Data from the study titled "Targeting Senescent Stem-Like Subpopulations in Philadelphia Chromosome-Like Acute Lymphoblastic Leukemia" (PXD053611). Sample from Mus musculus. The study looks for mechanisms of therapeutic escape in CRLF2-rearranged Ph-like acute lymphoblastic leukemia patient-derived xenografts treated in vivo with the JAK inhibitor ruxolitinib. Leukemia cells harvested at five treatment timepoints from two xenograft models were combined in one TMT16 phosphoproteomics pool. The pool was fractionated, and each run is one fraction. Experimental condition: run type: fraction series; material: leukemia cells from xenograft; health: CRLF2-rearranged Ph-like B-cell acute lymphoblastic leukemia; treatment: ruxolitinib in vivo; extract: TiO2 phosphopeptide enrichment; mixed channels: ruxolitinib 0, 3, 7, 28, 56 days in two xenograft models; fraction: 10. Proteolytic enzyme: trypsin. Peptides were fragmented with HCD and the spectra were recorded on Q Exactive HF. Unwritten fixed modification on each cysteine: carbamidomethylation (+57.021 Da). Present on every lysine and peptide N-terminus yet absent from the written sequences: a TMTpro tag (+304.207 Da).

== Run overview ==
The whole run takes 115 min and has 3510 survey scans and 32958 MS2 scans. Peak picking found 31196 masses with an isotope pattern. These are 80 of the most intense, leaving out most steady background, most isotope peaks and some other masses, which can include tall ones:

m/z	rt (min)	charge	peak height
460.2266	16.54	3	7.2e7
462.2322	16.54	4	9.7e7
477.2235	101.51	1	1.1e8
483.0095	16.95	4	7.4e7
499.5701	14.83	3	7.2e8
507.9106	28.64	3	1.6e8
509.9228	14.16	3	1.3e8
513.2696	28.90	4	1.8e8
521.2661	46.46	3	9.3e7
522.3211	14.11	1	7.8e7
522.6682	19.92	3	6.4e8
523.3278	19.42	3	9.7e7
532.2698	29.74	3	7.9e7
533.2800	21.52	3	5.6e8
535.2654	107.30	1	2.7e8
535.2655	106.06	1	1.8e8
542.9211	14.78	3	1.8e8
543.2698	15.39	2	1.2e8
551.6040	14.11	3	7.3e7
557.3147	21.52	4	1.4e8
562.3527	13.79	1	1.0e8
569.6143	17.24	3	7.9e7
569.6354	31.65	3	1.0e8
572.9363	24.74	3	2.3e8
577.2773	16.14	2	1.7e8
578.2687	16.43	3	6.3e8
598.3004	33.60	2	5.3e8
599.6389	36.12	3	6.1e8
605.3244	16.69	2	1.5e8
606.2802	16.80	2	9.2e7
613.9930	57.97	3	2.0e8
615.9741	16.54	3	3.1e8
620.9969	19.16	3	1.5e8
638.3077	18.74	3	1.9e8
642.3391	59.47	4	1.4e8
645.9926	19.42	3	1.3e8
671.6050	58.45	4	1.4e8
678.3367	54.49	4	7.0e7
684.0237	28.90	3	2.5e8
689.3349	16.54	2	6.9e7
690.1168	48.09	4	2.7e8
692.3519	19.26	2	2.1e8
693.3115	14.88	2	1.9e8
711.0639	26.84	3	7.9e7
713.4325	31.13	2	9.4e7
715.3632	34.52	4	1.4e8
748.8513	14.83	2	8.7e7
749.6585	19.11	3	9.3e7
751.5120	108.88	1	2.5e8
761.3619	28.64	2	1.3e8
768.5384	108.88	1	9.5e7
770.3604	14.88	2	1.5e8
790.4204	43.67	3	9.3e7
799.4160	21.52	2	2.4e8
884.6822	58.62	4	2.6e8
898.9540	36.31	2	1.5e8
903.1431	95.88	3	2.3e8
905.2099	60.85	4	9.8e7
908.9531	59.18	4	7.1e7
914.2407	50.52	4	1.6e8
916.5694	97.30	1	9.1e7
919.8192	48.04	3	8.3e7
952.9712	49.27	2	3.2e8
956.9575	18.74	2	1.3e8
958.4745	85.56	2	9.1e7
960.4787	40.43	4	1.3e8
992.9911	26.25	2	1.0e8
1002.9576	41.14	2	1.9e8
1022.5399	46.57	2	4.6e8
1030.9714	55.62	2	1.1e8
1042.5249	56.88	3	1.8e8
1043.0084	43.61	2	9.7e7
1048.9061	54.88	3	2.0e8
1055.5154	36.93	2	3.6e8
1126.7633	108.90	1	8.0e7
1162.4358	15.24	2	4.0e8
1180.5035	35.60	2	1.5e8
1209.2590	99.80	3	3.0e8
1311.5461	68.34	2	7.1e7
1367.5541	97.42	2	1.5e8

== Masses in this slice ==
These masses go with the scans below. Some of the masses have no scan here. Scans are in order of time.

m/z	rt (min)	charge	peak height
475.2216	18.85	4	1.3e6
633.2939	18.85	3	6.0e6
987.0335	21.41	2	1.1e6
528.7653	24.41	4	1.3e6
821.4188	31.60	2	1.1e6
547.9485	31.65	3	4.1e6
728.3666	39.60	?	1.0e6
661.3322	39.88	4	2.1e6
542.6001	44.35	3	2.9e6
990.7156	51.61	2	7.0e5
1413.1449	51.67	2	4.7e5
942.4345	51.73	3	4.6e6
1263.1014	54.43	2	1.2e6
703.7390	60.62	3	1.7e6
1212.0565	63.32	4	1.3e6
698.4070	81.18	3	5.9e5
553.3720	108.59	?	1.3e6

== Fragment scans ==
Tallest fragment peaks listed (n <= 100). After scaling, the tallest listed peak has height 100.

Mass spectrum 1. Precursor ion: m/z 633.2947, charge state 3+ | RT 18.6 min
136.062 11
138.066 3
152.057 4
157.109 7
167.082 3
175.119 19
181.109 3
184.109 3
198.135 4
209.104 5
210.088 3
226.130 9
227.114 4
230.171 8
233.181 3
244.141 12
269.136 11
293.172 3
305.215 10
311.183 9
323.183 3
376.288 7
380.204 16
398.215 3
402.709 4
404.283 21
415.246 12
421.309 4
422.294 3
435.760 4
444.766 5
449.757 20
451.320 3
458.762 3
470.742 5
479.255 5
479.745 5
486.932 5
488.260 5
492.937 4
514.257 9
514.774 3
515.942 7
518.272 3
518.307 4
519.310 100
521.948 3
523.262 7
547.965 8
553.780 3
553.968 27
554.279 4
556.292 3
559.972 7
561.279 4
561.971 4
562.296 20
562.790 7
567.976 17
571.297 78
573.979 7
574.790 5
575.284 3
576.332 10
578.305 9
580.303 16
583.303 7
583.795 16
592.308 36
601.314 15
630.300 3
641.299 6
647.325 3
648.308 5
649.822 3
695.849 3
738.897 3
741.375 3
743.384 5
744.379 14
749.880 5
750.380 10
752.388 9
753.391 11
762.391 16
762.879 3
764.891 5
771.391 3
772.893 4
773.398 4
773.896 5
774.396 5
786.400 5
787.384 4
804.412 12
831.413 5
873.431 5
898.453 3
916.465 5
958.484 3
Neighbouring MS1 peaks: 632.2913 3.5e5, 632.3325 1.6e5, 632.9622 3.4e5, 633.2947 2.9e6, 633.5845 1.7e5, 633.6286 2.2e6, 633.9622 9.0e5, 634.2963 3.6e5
Plausible peptides: {"VDGPRS(ph)PSYGRS(ph)R": "90%", "VDGPRS(ph)PS(ph)YGRSR": "5%"}
Too few site-determining ions to place the modification firmly.
Annotated peaks under the best match: 157.109 -> y1-H2O | 175.119 -> y1 | 244.141 -> y2-H3PO4 | 305.215 -> intact tag | 311.183 -> internal GPR | 376.288 -> a1 | 402.709 -> y7-H3PO4²⁺ | 404.283 -> b1 | 415.246 -> b5²⁺ | 449.757 -> b6-H3PO4²⁺ | 519.310 -> b2 | 561.279 -> internal PSYGR | 576.332 -> b3 | 641.299 -> y11-H3PO4²⁺ | 804.412 -> y7-H3PO4

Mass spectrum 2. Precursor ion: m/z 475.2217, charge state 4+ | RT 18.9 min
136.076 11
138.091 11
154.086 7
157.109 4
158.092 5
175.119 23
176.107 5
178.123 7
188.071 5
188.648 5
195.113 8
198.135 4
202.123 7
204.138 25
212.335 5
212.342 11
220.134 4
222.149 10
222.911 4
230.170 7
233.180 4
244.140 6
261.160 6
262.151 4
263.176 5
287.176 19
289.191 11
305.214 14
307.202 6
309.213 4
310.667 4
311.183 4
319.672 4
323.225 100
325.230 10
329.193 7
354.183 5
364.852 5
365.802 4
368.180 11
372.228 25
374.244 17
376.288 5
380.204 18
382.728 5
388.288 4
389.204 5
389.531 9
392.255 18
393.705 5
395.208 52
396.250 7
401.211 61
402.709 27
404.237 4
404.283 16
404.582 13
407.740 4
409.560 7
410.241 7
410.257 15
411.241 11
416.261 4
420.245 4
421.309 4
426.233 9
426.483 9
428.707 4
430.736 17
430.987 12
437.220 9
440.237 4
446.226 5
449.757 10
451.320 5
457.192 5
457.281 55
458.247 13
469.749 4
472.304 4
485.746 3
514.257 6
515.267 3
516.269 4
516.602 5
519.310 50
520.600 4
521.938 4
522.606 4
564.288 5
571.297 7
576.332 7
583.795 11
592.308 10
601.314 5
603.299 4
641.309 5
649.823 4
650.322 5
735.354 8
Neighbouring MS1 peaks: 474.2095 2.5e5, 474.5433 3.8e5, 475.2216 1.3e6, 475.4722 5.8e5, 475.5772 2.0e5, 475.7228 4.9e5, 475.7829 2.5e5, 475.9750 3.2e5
Same neutral mass as scan 1, in a different charge state and at about the same time. A modification may sit on another residue here, which would move the fragments between the two sites. The peaks in common include scan 1's b1, b2, b3 and y1.
Plausible peptides: {"VDGPRS(ph)PS(ph)YGRSR": "80%", "VDGPRS(ph)PSYGRS(ph)R": "15%"}
Too few site-determining ions to place the modification firmly.
Annotated peaks under the best match: 136.076 -> imm. Y | 157.109 -> y1-H2O | 158.092 -> y1-NH3 | 175.119 -> y1 | 244.140 -> y2-H2O | 262.151 -> y2 | 305.214 -> intact tag | 310.667 -> y5-H2O²⁺ | 319.672 -> y5²⁺ | 354.183 -> y6-H3PO4²⁺ | 376.288 -> a1 | 402.709 -> y7-H3PO4²⁺ | 404.283 -> b1 | 449.757 -> b6-H3PO4²⁺ | 458.247 -> y4-NH3 | 519.310 -> b2 | 576.332 -> b3

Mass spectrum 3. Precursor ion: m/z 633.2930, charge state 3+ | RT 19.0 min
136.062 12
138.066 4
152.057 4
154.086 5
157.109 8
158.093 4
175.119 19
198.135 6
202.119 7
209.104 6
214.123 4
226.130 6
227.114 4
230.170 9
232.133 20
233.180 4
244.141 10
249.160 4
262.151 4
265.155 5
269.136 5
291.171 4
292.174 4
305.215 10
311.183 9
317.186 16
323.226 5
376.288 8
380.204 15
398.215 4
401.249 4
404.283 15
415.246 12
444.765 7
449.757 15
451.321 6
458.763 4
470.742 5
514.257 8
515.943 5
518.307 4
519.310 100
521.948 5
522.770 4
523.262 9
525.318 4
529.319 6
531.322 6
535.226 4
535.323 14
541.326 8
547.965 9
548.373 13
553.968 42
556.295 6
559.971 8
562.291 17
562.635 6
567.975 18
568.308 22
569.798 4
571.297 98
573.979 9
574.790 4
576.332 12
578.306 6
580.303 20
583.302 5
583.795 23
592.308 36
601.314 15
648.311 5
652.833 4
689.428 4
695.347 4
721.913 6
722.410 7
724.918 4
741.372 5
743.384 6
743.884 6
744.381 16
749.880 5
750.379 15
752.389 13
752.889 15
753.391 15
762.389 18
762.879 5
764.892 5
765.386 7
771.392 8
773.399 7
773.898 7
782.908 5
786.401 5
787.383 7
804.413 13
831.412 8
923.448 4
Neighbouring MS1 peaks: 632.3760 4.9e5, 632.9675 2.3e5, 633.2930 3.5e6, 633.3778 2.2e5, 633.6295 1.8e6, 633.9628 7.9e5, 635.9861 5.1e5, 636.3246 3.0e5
The same precursor as scan 1 and at about the same time. Recurring here: scan 1's b1, b2, b3, b5²⁺ and y1.
Plausible peptides: {"VDGPRS(ph)PSYGRS(ph)R": "55%", "VDGPRS(ph)PS(ph)YGRSR": "35%"}
Too few site-determining ions to place the modification firmly.
Annotated peaks under the best match: 157.109 -> y1-H2O | 158.093 -> y1-NH3 | 175.119 -> y1 | 244.141 -> y2-H3PO4 | 305.215 -> intact tag | 376.288 -> a1 | 404.283 -> b1 | 415.246 -> b5²⁺ | 449.757 -> b6-H3PO4²⁺ | 519.310 -> b2 | 576.332 -> b3 | 804.413 -> y7-H3PO4

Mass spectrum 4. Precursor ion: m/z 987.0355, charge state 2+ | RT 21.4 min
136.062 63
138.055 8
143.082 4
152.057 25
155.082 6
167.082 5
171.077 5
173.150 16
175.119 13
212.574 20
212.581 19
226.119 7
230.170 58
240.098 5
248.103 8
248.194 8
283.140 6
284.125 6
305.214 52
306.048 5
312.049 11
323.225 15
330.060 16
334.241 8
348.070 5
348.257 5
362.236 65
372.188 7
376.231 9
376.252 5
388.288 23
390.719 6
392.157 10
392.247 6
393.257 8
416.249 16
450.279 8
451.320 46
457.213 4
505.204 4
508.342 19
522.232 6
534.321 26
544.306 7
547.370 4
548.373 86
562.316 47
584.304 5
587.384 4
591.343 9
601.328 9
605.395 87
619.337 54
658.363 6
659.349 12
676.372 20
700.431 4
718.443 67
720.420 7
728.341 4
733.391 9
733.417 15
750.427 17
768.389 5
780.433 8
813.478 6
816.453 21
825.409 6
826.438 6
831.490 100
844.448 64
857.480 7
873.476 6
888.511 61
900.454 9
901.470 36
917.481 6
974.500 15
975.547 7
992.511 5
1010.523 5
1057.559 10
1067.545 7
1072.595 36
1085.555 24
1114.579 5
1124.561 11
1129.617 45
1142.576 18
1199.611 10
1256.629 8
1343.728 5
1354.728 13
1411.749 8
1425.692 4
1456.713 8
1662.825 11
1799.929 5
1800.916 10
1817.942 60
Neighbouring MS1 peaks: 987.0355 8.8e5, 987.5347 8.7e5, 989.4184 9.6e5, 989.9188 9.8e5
Plausible peptides: {"GP(ox)SGPQGPSGP(ox)P(ox)GPK": "75%"}
Annotated peaks: 143.082 -> internal GP(ox)-CO | 155.082 -> internal GP | 171.077 -> internal GP(ox) | 226.119 -> internal PQ | 283.140 -> internal GPQ | 284.125 -> internal GP(ox)P(ox) | 305.214 -> intact tag | 334.241 -> a1 | 362.236 -> b1 | 451.320 -> y1 | 534.321 -> a3 | 544.306 -> b3-H2O | 548.373 -> y2 | 562.316 -> b3 | 587.384 -> y3-H2O | 591.343 -> a4 | 601.328 -> b4-H2O | 605.395 -> y3 | 619.337 -> b4 | 700.431 -> y4-H2O | 718.443 -> y4 | 816.453 -> a6 | 826.438 -> b6-H2O | 831.490 -> y5 | 844.448 -> b6 | 873.476 -> a7 | 888.511 -> y6 | 901.470 -> b7 | 975.547 -> y7 | 1057.559 -> a9 | 1067.545 -> b9-H2O | 1072.595 -> y8 | 1085.555 -> b9 | 1114.579 -> a10 | 1124.561 -> b10-H2O | 1129.617 -> y9 | 1142.576 -> b10 | 1354.728 -> y11 | 1411.749 -> y12 | 1425.692 -> b13

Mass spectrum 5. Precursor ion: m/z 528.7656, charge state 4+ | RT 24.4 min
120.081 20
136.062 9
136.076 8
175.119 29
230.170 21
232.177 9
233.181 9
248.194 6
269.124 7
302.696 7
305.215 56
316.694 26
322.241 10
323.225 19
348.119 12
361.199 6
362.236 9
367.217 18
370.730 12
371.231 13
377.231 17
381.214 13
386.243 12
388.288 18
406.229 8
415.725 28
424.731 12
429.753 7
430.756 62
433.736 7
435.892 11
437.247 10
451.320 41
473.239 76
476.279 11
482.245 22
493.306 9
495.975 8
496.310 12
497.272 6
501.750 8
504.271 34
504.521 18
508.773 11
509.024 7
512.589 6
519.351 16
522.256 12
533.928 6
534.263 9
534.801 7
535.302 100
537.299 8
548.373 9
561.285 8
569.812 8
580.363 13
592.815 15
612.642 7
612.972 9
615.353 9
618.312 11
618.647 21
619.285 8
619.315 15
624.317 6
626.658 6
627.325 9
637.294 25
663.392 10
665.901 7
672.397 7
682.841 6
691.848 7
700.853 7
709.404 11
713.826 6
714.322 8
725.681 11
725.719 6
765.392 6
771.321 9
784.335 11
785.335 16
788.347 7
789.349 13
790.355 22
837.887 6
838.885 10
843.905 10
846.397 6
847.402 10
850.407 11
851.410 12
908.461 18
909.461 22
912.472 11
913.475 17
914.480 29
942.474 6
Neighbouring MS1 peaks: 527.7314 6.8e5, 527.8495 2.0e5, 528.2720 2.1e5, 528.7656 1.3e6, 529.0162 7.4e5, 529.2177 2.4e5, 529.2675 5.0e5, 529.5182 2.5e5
Plausible peptides: {"GNRES(ph)DGFREEK": "99%"}
Annotated peaks: 120.081 -> imm. F | 305.215 -> intact tag | 316.694 -> b3²⁺ | 361.199 -> internal GFR | 362.236 -> b1 | 381.214 -> b4²⁺ | 415.725 -> b5-H3PO4²⁺ | 451.320 -> y1 | 473.239 -> b6-H3PO4²⁺ | 476.279 -> b2 | 501.750 -> b7-H3PO4²⁺ | 504.271 -> precursor-H3PO4⁴⁺ | 504.521 -> precursor-H3PO4⁴⁺ 13C | 535.302 -> y6²⁺ | 580.363 -> y2 | 592.815 -> y7²⁺ | 615.353 -> b3-NH3 | 627.325 -> y8-H3PO4²⁺ | 691.848 -> y9-H3PO4²⁺ | 709.404 -> y3

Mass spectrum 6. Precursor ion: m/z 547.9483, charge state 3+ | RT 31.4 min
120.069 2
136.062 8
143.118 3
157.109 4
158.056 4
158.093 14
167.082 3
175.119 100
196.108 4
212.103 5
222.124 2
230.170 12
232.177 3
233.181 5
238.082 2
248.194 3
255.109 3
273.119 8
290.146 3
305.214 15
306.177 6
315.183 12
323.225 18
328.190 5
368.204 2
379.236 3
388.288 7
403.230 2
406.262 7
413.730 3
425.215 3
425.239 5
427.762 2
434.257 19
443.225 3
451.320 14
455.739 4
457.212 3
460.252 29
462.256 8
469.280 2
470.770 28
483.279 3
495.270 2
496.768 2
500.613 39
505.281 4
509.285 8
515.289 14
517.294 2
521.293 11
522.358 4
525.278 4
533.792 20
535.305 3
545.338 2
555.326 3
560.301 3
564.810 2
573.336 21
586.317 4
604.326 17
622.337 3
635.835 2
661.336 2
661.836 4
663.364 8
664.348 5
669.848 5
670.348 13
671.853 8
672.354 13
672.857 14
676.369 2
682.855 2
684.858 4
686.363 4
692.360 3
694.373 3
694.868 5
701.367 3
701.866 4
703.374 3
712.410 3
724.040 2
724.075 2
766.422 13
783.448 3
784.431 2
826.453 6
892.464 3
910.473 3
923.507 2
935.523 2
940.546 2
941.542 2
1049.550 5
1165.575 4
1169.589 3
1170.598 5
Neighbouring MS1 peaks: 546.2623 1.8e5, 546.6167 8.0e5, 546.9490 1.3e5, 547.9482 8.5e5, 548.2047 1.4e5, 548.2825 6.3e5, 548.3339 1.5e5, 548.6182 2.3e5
Plausible peptides: {"ETS(ph)PNRIGLDR": "99%"}
Annotated peaks: 157.109 -> y1-H2O | 158.093 -> y1-NH3 | 175.119 -> y1 | 212.103 -> internal PN | 273.119 -> y2-NH3 | 290.146 -> y2 | 305.214 -> intact tag | 368.204 -> internal PNR | 403.230 -> y3 | 406.262 -> a1 | 413.730 -> y7-NH3²⁺ | 434.257 -> b1 | 443.225 -> y4-NH3 | 460.252 -> y4 | 462.256 -> y8-NH3²⁺ | 470.770 -> y8²⁺ | 505.281 -> y9-H3PO4²⁺ | 515.289 -> precursor-H3PO4³⁺ | 517.294 -> b2-H2O | 535.305 -> b2 | 555.326 -> y5-H2O | 573.336 -> y5 | 604.326 -> b3-H3PO4 | 712.410 -> y6-NH3 | 826.453 -> y7-NH3 | 923.507 -> y8-NH3

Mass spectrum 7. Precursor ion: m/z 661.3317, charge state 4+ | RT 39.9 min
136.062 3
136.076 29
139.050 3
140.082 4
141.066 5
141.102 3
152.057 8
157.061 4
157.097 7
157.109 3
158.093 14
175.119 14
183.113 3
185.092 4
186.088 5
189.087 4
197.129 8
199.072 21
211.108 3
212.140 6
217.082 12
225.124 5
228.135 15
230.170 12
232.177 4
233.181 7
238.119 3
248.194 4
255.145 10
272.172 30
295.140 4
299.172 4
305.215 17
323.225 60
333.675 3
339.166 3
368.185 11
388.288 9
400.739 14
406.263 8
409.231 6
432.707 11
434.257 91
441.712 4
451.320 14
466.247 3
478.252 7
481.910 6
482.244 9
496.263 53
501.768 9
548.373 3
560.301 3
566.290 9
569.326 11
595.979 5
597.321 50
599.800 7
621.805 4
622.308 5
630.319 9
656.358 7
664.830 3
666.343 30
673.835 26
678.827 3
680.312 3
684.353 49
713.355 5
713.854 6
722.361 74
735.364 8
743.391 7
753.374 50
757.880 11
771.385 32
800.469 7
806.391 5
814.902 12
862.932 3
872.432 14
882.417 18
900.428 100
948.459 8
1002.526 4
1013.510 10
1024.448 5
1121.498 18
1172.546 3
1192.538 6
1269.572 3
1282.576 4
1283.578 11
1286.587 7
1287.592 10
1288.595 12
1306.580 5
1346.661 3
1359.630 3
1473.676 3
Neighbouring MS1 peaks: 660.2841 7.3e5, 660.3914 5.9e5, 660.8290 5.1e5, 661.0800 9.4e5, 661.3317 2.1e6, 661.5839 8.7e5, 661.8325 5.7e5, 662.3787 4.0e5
Plausible peptides: no reliable match

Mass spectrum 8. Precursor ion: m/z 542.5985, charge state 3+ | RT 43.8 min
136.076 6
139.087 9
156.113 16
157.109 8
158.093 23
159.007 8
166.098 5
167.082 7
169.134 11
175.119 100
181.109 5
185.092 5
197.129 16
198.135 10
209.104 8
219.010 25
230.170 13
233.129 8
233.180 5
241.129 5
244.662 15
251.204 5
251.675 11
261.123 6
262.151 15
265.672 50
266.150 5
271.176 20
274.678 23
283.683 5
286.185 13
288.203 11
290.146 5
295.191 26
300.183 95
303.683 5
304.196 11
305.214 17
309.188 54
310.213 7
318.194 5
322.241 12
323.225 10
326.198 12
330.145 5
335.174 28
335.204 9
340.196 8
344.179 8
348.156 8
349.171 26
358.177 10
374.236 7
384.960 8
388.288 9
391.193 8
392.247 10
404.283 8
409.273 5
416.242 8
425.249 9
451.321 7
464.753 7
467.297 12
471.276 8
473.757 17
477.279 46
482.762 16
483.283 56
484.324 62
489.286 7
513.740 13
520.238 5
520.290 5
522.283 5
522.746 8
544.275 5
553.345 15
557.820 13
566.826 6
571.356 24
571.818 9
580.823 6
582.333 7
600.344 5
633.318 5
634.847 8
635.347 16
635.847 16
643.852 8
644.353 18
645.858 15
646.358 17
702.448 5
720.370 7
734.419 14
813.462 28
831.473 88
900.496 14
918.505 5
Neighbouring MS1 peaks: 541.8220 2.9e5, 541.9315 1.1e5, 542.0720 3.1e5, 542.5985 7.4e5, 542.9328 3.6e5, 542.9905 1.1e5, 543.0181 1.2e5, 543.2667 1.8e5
Plausible peptides: {"S(ph)RS(ph)PYSPVLR": "98%"}
Annotated peaks: 136.076 -> imm. Y | 157.109 -> y1-H2O | 158.093 -> y1-NH3 | 175.119 -> y1 | 265.672 -> b2-H3PO4²⁺ | 271.176 -> y2-NH3 | 286.185 -> y5²⁺ | 288.203 -> y2 | 305.214 -> intact tag | 310.213 -> internal PVL | 330.145 -> internal PYS-H2O | 348.156 -> internal PYS | 349.171 -> b3-H3PO4²⁺ | 416.242 -> y7²⁺ | 467.297 -> y4-NH3 | 484.324 -> y4 | 522.746 -> b6-H3PO4²⁺ | 544.275 -> internal PYSPV | 553.345 -> y5-H2O | 571.356 -> y5 | 734.419 -> y6 | 813.462 -> y7-H2O | 831.473 -> y7 | 900.496 -> y8-H3PO4

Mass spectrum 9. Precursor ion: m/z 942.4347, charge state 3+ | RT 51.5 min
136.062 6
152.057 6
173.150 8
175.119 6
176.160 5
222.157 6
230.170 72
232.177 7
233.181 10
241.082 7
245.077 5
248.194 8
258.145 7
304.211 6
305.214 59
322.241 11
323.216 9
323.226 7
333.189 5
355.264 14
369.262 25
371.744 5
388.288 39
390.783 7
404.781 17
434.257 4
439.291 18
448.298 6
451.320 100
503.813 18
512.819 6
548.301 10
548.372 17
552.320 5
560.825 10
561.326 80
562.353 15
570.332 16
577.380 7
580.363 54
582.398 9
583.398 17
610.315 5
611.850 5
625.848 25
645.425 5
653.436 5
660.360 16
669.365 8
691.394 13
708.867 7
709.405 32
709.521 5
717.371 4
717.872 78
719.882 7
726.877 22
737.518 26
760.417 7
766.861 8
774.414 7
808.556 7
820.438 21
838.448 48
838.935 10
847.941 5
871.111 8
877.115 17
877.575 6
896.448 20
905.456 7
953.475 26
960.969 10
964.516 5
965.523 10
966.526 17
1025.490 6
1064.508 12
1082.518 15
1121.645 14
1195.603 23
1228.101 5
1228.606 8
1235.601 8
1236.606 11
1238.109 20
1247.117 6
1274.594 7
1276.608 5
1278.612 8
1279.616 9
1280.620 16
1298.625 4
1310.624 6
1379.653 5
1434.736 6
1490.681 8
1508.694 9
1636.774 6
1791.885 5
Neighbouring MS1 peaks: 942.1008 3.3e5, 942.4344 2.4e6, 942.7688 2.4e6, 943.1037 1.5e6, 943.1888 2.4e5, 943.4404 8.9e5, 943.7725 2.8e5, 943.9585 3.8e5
Plausible peptides: {"KAS(ph)EDES(ph)DLEDEEEK": "99%"}
Annotated peaks: 245.077 -> internal ED | 305.214 -> intact tag | 369.262 -> b1²⁺ | 404.781 -> b2²⁺ | 439.291 -> b3-H3PO4²⁺ | 451.320 -> y1 | 503.813 -> b4-H3PO4²⁺ | 561.326 -> b5-H3PO4²⁺ | 562.353 -> y2-H2O | 580.363 -> y2 | 610.315 -> b5²⁺ | 625.848 -> b6-H3PO4²⁺ | 691.394 -> y3-H2O | 709.405 -> y3 | 709.521 -> a1 | 737.518 -> b1 | 766.861 -> b8-H3PO4²⁺ | 808.556 -> b2 | 820.438 -> y4-H2O | 838.448 -> y4 | 877.575 -> b3-H3PO4 | 953.475 -> y5 | 1064.508 -> y6-H2O | 1082.518 -> y6 | 1121.645 -> b5-H3PO4 | 1195.603 -> y7 | 1310.624 -> y8 | 1379.653 -> y9-H3PO4 | 1508.694 -> y10-H3PO4

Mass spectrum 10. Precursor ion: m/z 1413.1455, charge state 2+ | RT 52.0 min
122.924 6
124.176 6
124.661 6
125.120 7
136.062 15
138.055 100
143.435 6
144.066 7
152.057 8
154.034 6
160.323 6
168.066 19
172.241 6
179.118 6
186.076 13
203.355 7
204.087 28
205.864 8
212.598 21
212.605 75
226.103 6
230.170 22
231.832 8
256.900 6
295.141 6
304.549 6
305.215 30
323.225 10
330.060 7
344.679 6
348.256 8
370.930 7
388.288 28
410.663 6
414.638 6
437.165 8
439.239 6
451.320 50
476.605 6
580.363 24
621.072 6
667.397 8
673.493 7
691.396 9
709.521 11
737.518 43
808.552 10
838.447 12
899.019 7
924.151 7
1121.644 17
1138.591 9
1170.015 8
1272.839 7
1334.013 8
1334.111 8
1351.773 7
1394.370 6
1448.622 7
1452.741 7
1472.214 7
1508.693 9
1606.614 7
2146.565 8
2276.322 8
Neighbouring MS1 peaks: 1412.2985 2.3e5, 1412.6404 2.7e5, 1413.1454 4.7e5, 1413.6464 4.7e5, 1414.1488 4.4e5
Same neutral mass as scan 9, at another charge and at about the same time. Shared peaks include that scan's b1, b2, y1, y2 and y4.
Plausible peptides: {"KAS(ph)EDES(ph)DLEDEEEK": "90%"}
Annotated peaks: 305.215 -> intact tag | 451.320 -> y1 | 580.363 -> y2 | 691.396 -> y3-H2O | 709.521 -> a1 | 737.518 -> b1 | 808.552 -> b2 | 838.447 -> y4 | 1121.644 -> b5-H3PO4 | 1508.693 -> y10-H3PO4

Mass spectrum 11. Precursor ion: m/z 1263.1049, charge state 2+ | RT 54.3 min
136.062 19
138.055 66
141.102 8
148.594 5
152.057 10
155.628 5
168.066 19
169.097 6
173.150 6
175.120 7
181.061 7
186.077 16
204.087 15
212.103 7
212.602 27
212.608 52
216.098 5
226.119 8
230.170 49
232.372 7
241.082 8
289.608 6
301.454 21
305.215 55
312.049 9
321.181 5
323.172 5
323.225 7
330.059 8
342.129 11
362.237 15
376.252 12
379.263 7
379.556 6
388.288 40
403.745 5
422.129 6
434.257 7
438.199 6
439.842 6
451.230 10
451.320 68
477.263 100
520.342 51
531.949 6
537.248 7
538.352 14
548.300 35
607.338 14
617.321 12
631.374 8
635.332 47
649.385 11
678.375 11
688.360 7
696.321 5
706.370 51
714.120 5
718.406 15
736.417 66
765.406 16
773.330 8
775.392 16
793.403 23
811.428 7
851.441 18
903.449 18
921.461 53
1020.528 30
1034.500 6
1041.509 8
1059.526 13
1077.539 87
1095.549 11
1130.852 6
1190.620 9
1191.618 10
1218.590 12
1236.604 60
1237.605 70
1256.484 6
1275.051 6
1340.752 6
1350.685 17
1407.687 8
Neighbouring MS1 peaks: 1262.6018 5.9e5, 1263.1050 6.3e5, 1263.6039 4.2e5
Plausible peptides: {"GDASASQVTDIPEDSES(ph)K as its M+1 isotope": "55%", "GDASASQVTDIPEDS(ph)ESK as its M+1 isotope": "45%"}
Too few site-determining ions to place the modification firmly.
Annotated peaks under the best match: 216.098 -> internal SQ | 305.215 -> intact tag | 342.129 -> internal PED | 362.237 -> b1 | 451.320 -> y1 | 477.263 -> b2 | 520.342 -> y2-H3PO4 | 548.300 -> b3 | 607.338 -> a4 | 617.321 -> b4-H2O | 635.332 -> b4 | 649.385 -> y3-H3PO4 | 678.375 -> a5 | 688.360 -> b5-H2O | 706.370 -> b5 | 736.417 -> y4-H3PO4 | 765.406 -> a6 | 775.392 -> b6-H2O | 793.403 -> b6 | 851.441 -> y5-H3PO4 | 903.449 -> b7-H2O | 921.461 -> b7 | 1020.528 -> b8 | 1077.539 -> y7-H3PO4 | 1190.620 -> y8-H3PO4 | 1191.618 -> y8-H3PO4 13C | 1218.590 -> b10-H2O | 1236.604 -> b10 | 1237.605 -> b10 13C

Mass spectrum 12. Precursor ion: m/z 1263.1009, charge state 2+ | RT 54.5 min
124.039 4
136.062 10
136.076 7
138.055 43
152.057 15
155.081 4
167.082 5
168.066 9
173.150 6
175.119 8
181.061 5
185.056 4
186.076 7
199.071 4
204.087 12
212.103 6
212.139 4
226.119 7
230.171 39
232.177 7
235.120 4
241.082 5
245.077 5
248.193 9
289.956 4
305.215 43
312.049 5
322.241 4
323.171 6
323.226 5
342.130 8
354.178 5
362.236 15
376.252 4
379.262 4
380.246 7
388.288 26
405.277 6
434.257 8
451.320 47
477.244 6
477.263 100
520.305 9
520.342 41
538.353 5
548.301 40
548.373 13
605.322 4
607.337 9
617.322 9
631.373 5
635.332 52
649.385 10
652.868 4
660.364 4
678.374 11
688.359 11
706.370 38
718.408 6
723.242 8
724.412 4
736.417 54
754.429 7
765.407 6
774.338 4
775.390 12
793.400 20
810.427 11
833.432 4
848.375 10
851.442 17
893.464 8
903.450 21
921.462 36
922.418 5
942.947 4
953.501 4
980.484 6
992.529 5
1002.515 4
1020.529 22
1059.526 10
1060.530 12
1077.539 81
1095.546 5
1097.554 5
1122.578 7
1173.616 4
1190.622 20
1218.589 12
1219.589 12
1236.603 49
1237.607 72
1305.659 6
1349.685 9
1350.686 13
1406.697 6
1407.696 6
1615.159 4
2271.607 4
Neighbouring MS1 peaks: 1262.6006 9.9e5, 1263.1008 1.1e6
Plausible peptides: {"GDASASQVTDIPEDSES(ph)K as its M+1 isotope": "80%", "GDASASQVTDIPEDS(ph)ESK as its M+1 isotope": "20%"}
Too few site-determining ions to place the modification firmly.
Annotated peaks under the best match: 245.077 -> internal ED | 305.215 -> intact tag | 342.130 -> internal PED | 362.236 -> b1 | 451.320 -> y1 | 477.263 -> b2 | 520.305 -> a3 | 520.342 -> y2-H3PO4 | 548.301 -> b3 | 607.337 -> a4 | 617.322 -> b4-H2O | 635.332 -> b4 | 649.385 -> y3-H3PO4 | 678.374 -> a5 | 688.359 -> b5-H2O | 706.370 -> b5 | 736.417 -> y4-H3PO4 | 765.407 -> a6 | 775.390 -> b6-H2O | 793.400 -> b6 | 851.442 -> y5-H3PO4 | 893.464 -> a7 | 903.450 -> b7-H2O | 921.462 -> b7 | 980.484 -> y6-H3PO4 | 992.529 -> a8 | 1002.515 -> b8-H2O | 1020.529 -> b8 | 1077.539 -> y7-H3PO4 | 1190.622 -> y8-H3PO4 | 1218.589 -> b10-H2O | 1219.589 -> b10-H2O 13C | 1236.603 -> b10 | 1237.607 -> b10 13C | 1305.659 -> y9-H3PO4 | 1349.685 -> b11 | 1350.686 -> b11 13C | 1406.697 -> y10-H3PO4 | 1407.696 -> y10-H3PO4 13C

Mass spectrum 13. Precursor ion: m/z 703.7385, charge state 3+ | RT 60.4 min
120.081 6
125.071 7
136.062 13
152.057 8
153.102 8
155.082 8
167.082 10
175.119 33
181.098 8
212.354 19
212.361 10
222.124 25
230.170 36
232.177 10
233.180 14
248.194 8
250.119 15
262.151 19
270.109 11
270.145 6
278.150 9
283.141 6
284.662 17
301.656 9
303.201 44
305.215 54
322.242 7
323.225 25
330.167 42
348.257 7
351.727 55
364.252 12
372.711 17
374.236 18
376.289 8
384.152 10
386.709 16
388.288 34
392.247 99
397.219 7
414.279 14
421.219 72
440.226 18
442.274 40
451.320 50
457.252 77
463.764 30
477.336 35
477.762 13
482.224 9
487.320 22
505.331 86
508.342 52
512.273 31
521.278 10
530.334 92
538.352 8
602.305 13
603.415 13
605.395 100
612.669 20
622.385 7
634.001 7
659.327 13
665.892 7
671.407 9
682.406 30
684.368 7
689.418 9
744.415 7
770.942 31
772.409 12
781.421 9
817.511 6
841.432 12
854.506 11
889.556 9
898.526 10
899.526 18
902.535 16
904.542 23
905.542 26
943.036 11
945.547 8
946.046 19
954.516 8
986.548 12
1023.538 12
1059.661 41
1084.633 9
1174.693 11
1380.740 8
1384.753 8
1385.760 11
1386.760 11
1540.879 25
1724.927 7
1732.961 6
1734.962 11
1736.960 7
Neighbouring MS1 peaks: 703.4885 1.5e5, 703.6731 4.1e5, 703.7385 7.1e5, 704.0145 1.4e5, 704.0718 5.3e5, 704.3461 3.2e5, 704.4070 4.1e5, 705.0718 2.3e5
Plausible peptides: {"SIPSM(ox)VDGLKPGQR": "99%"}
Annotated peaks: 175.119 -> y1 | 283.141 -> internal PGQ | 305.215 -> intact tag | 364.252 -> a1 | 392.247 -> b1 | 440.226 -> y4-NH3 | 457.252 -> y4 | 477.336 -> a2 | 487.320 -> b2-H2O | 505.331 -> b2 | 530.334 -> y7²⁺ | 603.415 -> internal GLK | 671.407 -> b4-H2O | 682.406 -> precursor-CH4SO³⁺ | 689.418 -> b4 | 889.556 -> y5 | 986.548 -> b7-CH4SO | 1059.661 -> y7 | 1174.693 -> y8 | 1540.879 -> y12-CH4SO

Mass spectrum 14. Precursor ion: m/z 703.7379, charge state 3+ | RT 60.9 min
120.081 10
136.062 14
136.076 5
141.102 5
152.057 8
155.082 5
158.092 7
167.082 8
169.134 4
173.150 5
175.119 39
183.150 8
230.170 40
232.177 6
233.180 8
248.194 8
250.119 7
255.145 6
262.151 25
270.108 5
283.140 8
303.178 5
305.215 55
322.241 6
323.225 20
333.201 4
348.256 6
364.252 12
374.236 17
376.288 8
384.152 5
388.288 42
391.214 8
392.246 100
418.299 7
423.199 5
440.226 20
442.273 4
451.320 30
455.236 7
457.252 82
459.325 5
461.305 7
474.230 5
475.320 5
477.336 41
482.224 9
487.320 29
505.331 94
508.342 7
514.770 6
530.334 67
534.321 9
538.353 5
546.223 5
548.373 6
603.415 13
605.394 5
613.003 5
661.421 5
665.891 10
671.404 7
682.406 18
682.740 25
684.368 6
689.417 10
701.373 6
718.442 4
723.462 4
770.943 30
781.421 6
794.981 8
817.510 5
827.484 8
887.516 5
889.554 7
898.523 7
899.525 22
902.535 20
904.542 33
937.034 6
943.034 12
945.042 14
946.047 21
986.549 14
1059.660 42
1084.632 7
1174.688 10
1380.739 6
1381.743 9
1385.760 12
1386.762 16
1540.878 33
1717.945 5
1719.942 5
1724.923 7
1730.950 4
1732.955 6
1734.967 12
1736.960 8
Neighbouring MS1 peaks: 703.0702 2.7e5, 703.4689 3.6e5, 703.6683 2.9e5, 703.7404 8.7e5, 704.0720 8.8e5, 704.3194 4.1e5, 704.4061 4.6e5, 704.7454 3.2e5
The same precursor as scan 13 and at about the same time. Recurring here: scan 13's b2, b4, y1, y4, y5, y7, y7²⁺ and y8.
Plausible peptides: {"SIPSM(ox)VDGLKPGQR": "99%"}
Annotated peaks: 158.092 -> y1-NH3 | 175.119 -> y1 | 283.140 -> internal PGQ | 303.178 -> y2 | 305.215 -> intact tag | 364.252 -> a1 | 392.246 -> b1 | 440.226 -> y4-NH3 | 457.252 -> y4 | 477.336 -> a2 | 487.320 -> b2-H2O | 505.331 -> b2 | 530.334 -> y7²⁺ | 546.223 -> internal PSM(ox)VD | 603.415 -> internal GLK | 661.421 -> a4 | 671.404 -> b4-H2O | 682.406 -> precursor-CH4SO³⁺ | 682.740 -> precursor-CH4SO³⁺ 13C | 689.417 -> b4 | 718.442 -> internal DGLK | 889.554 -> y5 | 986.549 -> b7-CH4SO | 1059.660 -> y7 | 1174.688 -> y8 | 1540.878 -> y12-CH4SO | 1717.945 -> y13

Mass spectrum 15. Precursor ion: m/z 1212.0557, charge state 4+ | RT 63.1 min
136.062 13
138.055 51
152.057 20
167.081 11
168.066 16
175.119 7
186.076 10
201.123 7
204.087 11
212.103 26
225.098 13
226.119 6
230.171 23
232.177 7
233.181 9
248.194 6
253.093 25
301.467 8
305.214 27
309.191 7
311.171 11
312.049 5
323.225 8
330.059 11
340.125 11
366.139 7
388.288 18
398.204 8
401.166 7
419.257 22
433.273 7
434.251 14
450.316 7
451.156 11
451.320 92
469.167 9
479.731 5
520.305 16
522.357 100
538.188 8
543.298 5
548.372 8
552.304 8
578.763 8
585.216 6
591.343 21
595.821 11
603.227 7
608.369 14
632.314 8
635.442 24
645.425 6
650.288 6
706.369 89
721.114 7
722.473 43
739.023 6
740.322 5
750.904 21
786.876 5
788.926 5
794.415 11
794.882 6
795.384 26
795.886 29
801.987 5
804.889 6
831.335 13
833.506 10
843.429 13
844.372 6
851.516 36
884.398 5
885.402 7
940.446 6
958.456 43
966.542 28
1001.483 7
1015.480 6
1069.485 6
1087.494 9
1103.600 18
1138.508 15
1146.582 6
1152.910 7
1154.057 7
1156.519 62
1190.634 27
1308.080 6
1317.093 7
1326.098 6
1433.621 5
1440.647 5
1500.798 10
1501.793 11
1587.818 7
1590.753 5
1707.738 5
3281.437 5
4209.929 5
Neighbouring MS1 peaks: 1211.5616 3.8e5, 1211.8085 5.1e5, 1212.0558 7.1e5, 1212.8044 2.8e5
Plausible peptides: {"NTADHDES(ph)PPRT(ph)PTGNAPSSESDIDISSPNVSHDESIAK as its M+2 isotope": "85%"}
Annotated peaks: 201.123 -> internal IS | 212.103 -> internal PN | 225.098 -> internal SH | 253.093 -> internal DH | 305.214 -> intact tag | 311.171 -> internal PNV | 340.125 -> internal SHD | 398.204 -> internal SPNV | 401.166 -> internal PSSE | 419.257 -> b1 | 451.320 -> y1 | 469.167 -> internal SHDE | 479.731 -> b6²⁺ | 520.305 -> b2 | 522.357 -> y2 | 543.298 -> y7-H2O²⁺ | 552.304 -> y7²⁺ | 578.763 -> b8-H3PO4²⁺ | 591.343 -> b3 | 595.821 -> y8²⁺ | 603.227 -> internal PSSESD | 635.442 -> y3 | 650.288 -> internal PNVSHD | 706.369 -> b4 | 722.473 -> y4 | 750.904 -> y11²⁺ | 794.415 -> y12²⁺ | 833.506 -> y5-H2O | 843.429 -> b5 | 844.372 -> b12-H3PO4²⁺ | 851.516 -> y5 | 940.446 -> b6-H2O | 958.456 -> b6 | 966.542 -> y6 | 1069.485 -> b7-H2O | 1087.494 -> b7 | 1103.600 -> y7 | 1156.519 -> b8-H3PO4 | 1190.634 -> y8 | 1308.080 -> b22-H3PO4²⁺ | 1500.798 -> y11 | 1501.793 -> y11 13C | 1587.818 -> y12

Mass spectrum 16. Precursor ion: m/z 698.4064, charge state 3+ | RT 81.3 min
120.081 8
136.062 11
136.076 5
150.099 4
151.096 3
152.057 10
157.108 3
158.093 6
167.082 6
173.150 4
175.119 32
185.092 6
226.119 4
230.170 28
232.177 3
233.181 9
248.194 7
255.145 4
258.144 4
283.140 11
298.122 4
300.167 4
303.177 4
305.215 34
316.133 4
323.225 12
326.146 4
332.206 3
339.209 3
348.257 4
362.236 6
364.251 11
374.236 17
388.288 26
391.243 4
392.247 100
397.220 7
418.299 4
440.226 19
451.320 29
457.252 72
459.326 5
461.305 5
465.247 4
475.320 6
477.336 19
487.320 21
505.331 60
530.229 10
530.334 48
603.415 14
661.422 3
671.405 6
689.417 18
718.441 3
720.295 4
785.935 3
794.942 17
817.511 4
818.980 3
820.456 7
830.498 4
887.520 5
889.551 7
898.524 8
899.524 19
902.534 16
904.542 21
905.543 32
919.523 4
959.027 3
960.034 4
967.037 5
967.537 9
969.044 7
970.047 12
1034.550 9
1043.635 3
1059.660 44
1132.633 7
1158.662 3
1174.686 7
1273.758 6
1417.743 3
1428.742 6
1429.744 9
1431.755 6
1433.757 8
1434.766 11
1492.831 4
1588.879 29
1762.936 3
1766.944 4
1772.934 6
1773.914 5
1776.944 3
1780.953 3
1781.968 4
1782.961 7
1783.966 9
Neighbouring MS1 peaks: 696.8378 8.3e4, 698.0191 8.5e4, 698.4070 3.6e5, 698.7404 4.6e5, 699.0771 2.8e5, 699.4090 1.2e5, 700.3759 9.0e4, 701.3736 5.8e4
Relative to scan 14, the neutral mass is about 15.99 Da lighter. Shared peaks include scan 14's b4, y1, y2, y4, y5, y7, y7²⁺ and y8.
Plausible peptides: {"SIPSMVDGLKPGQR": "99%"}
Annotated peaks: 157.108 -> y1-H2O | 158.093 -> y1-NH3 | 167.082 -> internal PS-H2O | 175.119 -> y1 | 185.092 -> internal PS | 283.140 -> internal PGQ | 298.122 -> internal PSM-H2O | 303.177 -> y2 | 305.215 -> intact tag | 316.133 -> internal PSM | 364.251 -> a1 | 392.247 -> b1 | 440.226 -> y4-NH3 | 457.252 -> y4 | 477.336 -> a2 | 487.320 -> b2-H2O | 505.331 -> b2 | 530.229 -> internal PSMVD | 530.334 -> y7²⁺ | 603.415 -> internal GLK | 661.422 -> a4 | 671.405 -> b4-H2O | 689.417 -> b4 | 718.441 -> internal DGLK | 785.935 -> y12-H2O²⁺ | 794.942 -> y12²⁺ | 818.980 -> b10²⁺ | 820.456 -> b5 | 889.551 -> y5 | 919.523 -> b6 | 1034.550 -> b7 | 1059.660 -> y7 | 1174.686 -> y8 | 1273.758 -> y9 | 1588.879 -> y12

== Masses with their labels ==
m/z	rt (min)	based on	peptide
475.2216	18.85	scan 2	VDGPRS(ph)PS(ph)YGRSR (site uncertain)
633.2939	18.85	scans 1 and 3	VDGPRS(ph)PSYGRS(ph)R (site uncertain)
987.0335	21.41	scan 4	GP(ox)SGPQGPSGP(ox)P(ox)GPK (uncertain)
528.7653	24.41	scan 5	GNRES(ph)DGFREEK
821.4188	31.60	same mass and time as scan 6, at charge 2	ETS(ph)PNRIGLDR
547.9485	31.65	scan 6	ETS(ph)PNRIGLDR
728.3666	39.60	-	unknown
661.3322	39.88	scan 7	unknown
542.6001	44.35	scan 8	S(ph)RS(ph)PYSPVLR
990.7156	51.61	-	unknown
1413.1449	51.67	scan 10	KAS(ph)EDES(ph)DLEDEEEK
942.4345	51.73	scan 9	KAS(ph)EDES(ph)DLEDEEEK
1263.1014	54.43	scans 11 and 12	GDASASQVTDIPEDSES(ph)K as its M+1 isotope (site uncertain)
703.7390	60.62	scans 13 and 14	SIPSM(ox)VDGLKPGQR
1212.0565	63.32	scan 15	NTADHDES(ph)PPRT(ph)PTGNAPSSESDIDISSPNVSHDESIAK as its M+2 isotope
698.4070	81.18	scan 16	SIPSMVDGLKPGQR
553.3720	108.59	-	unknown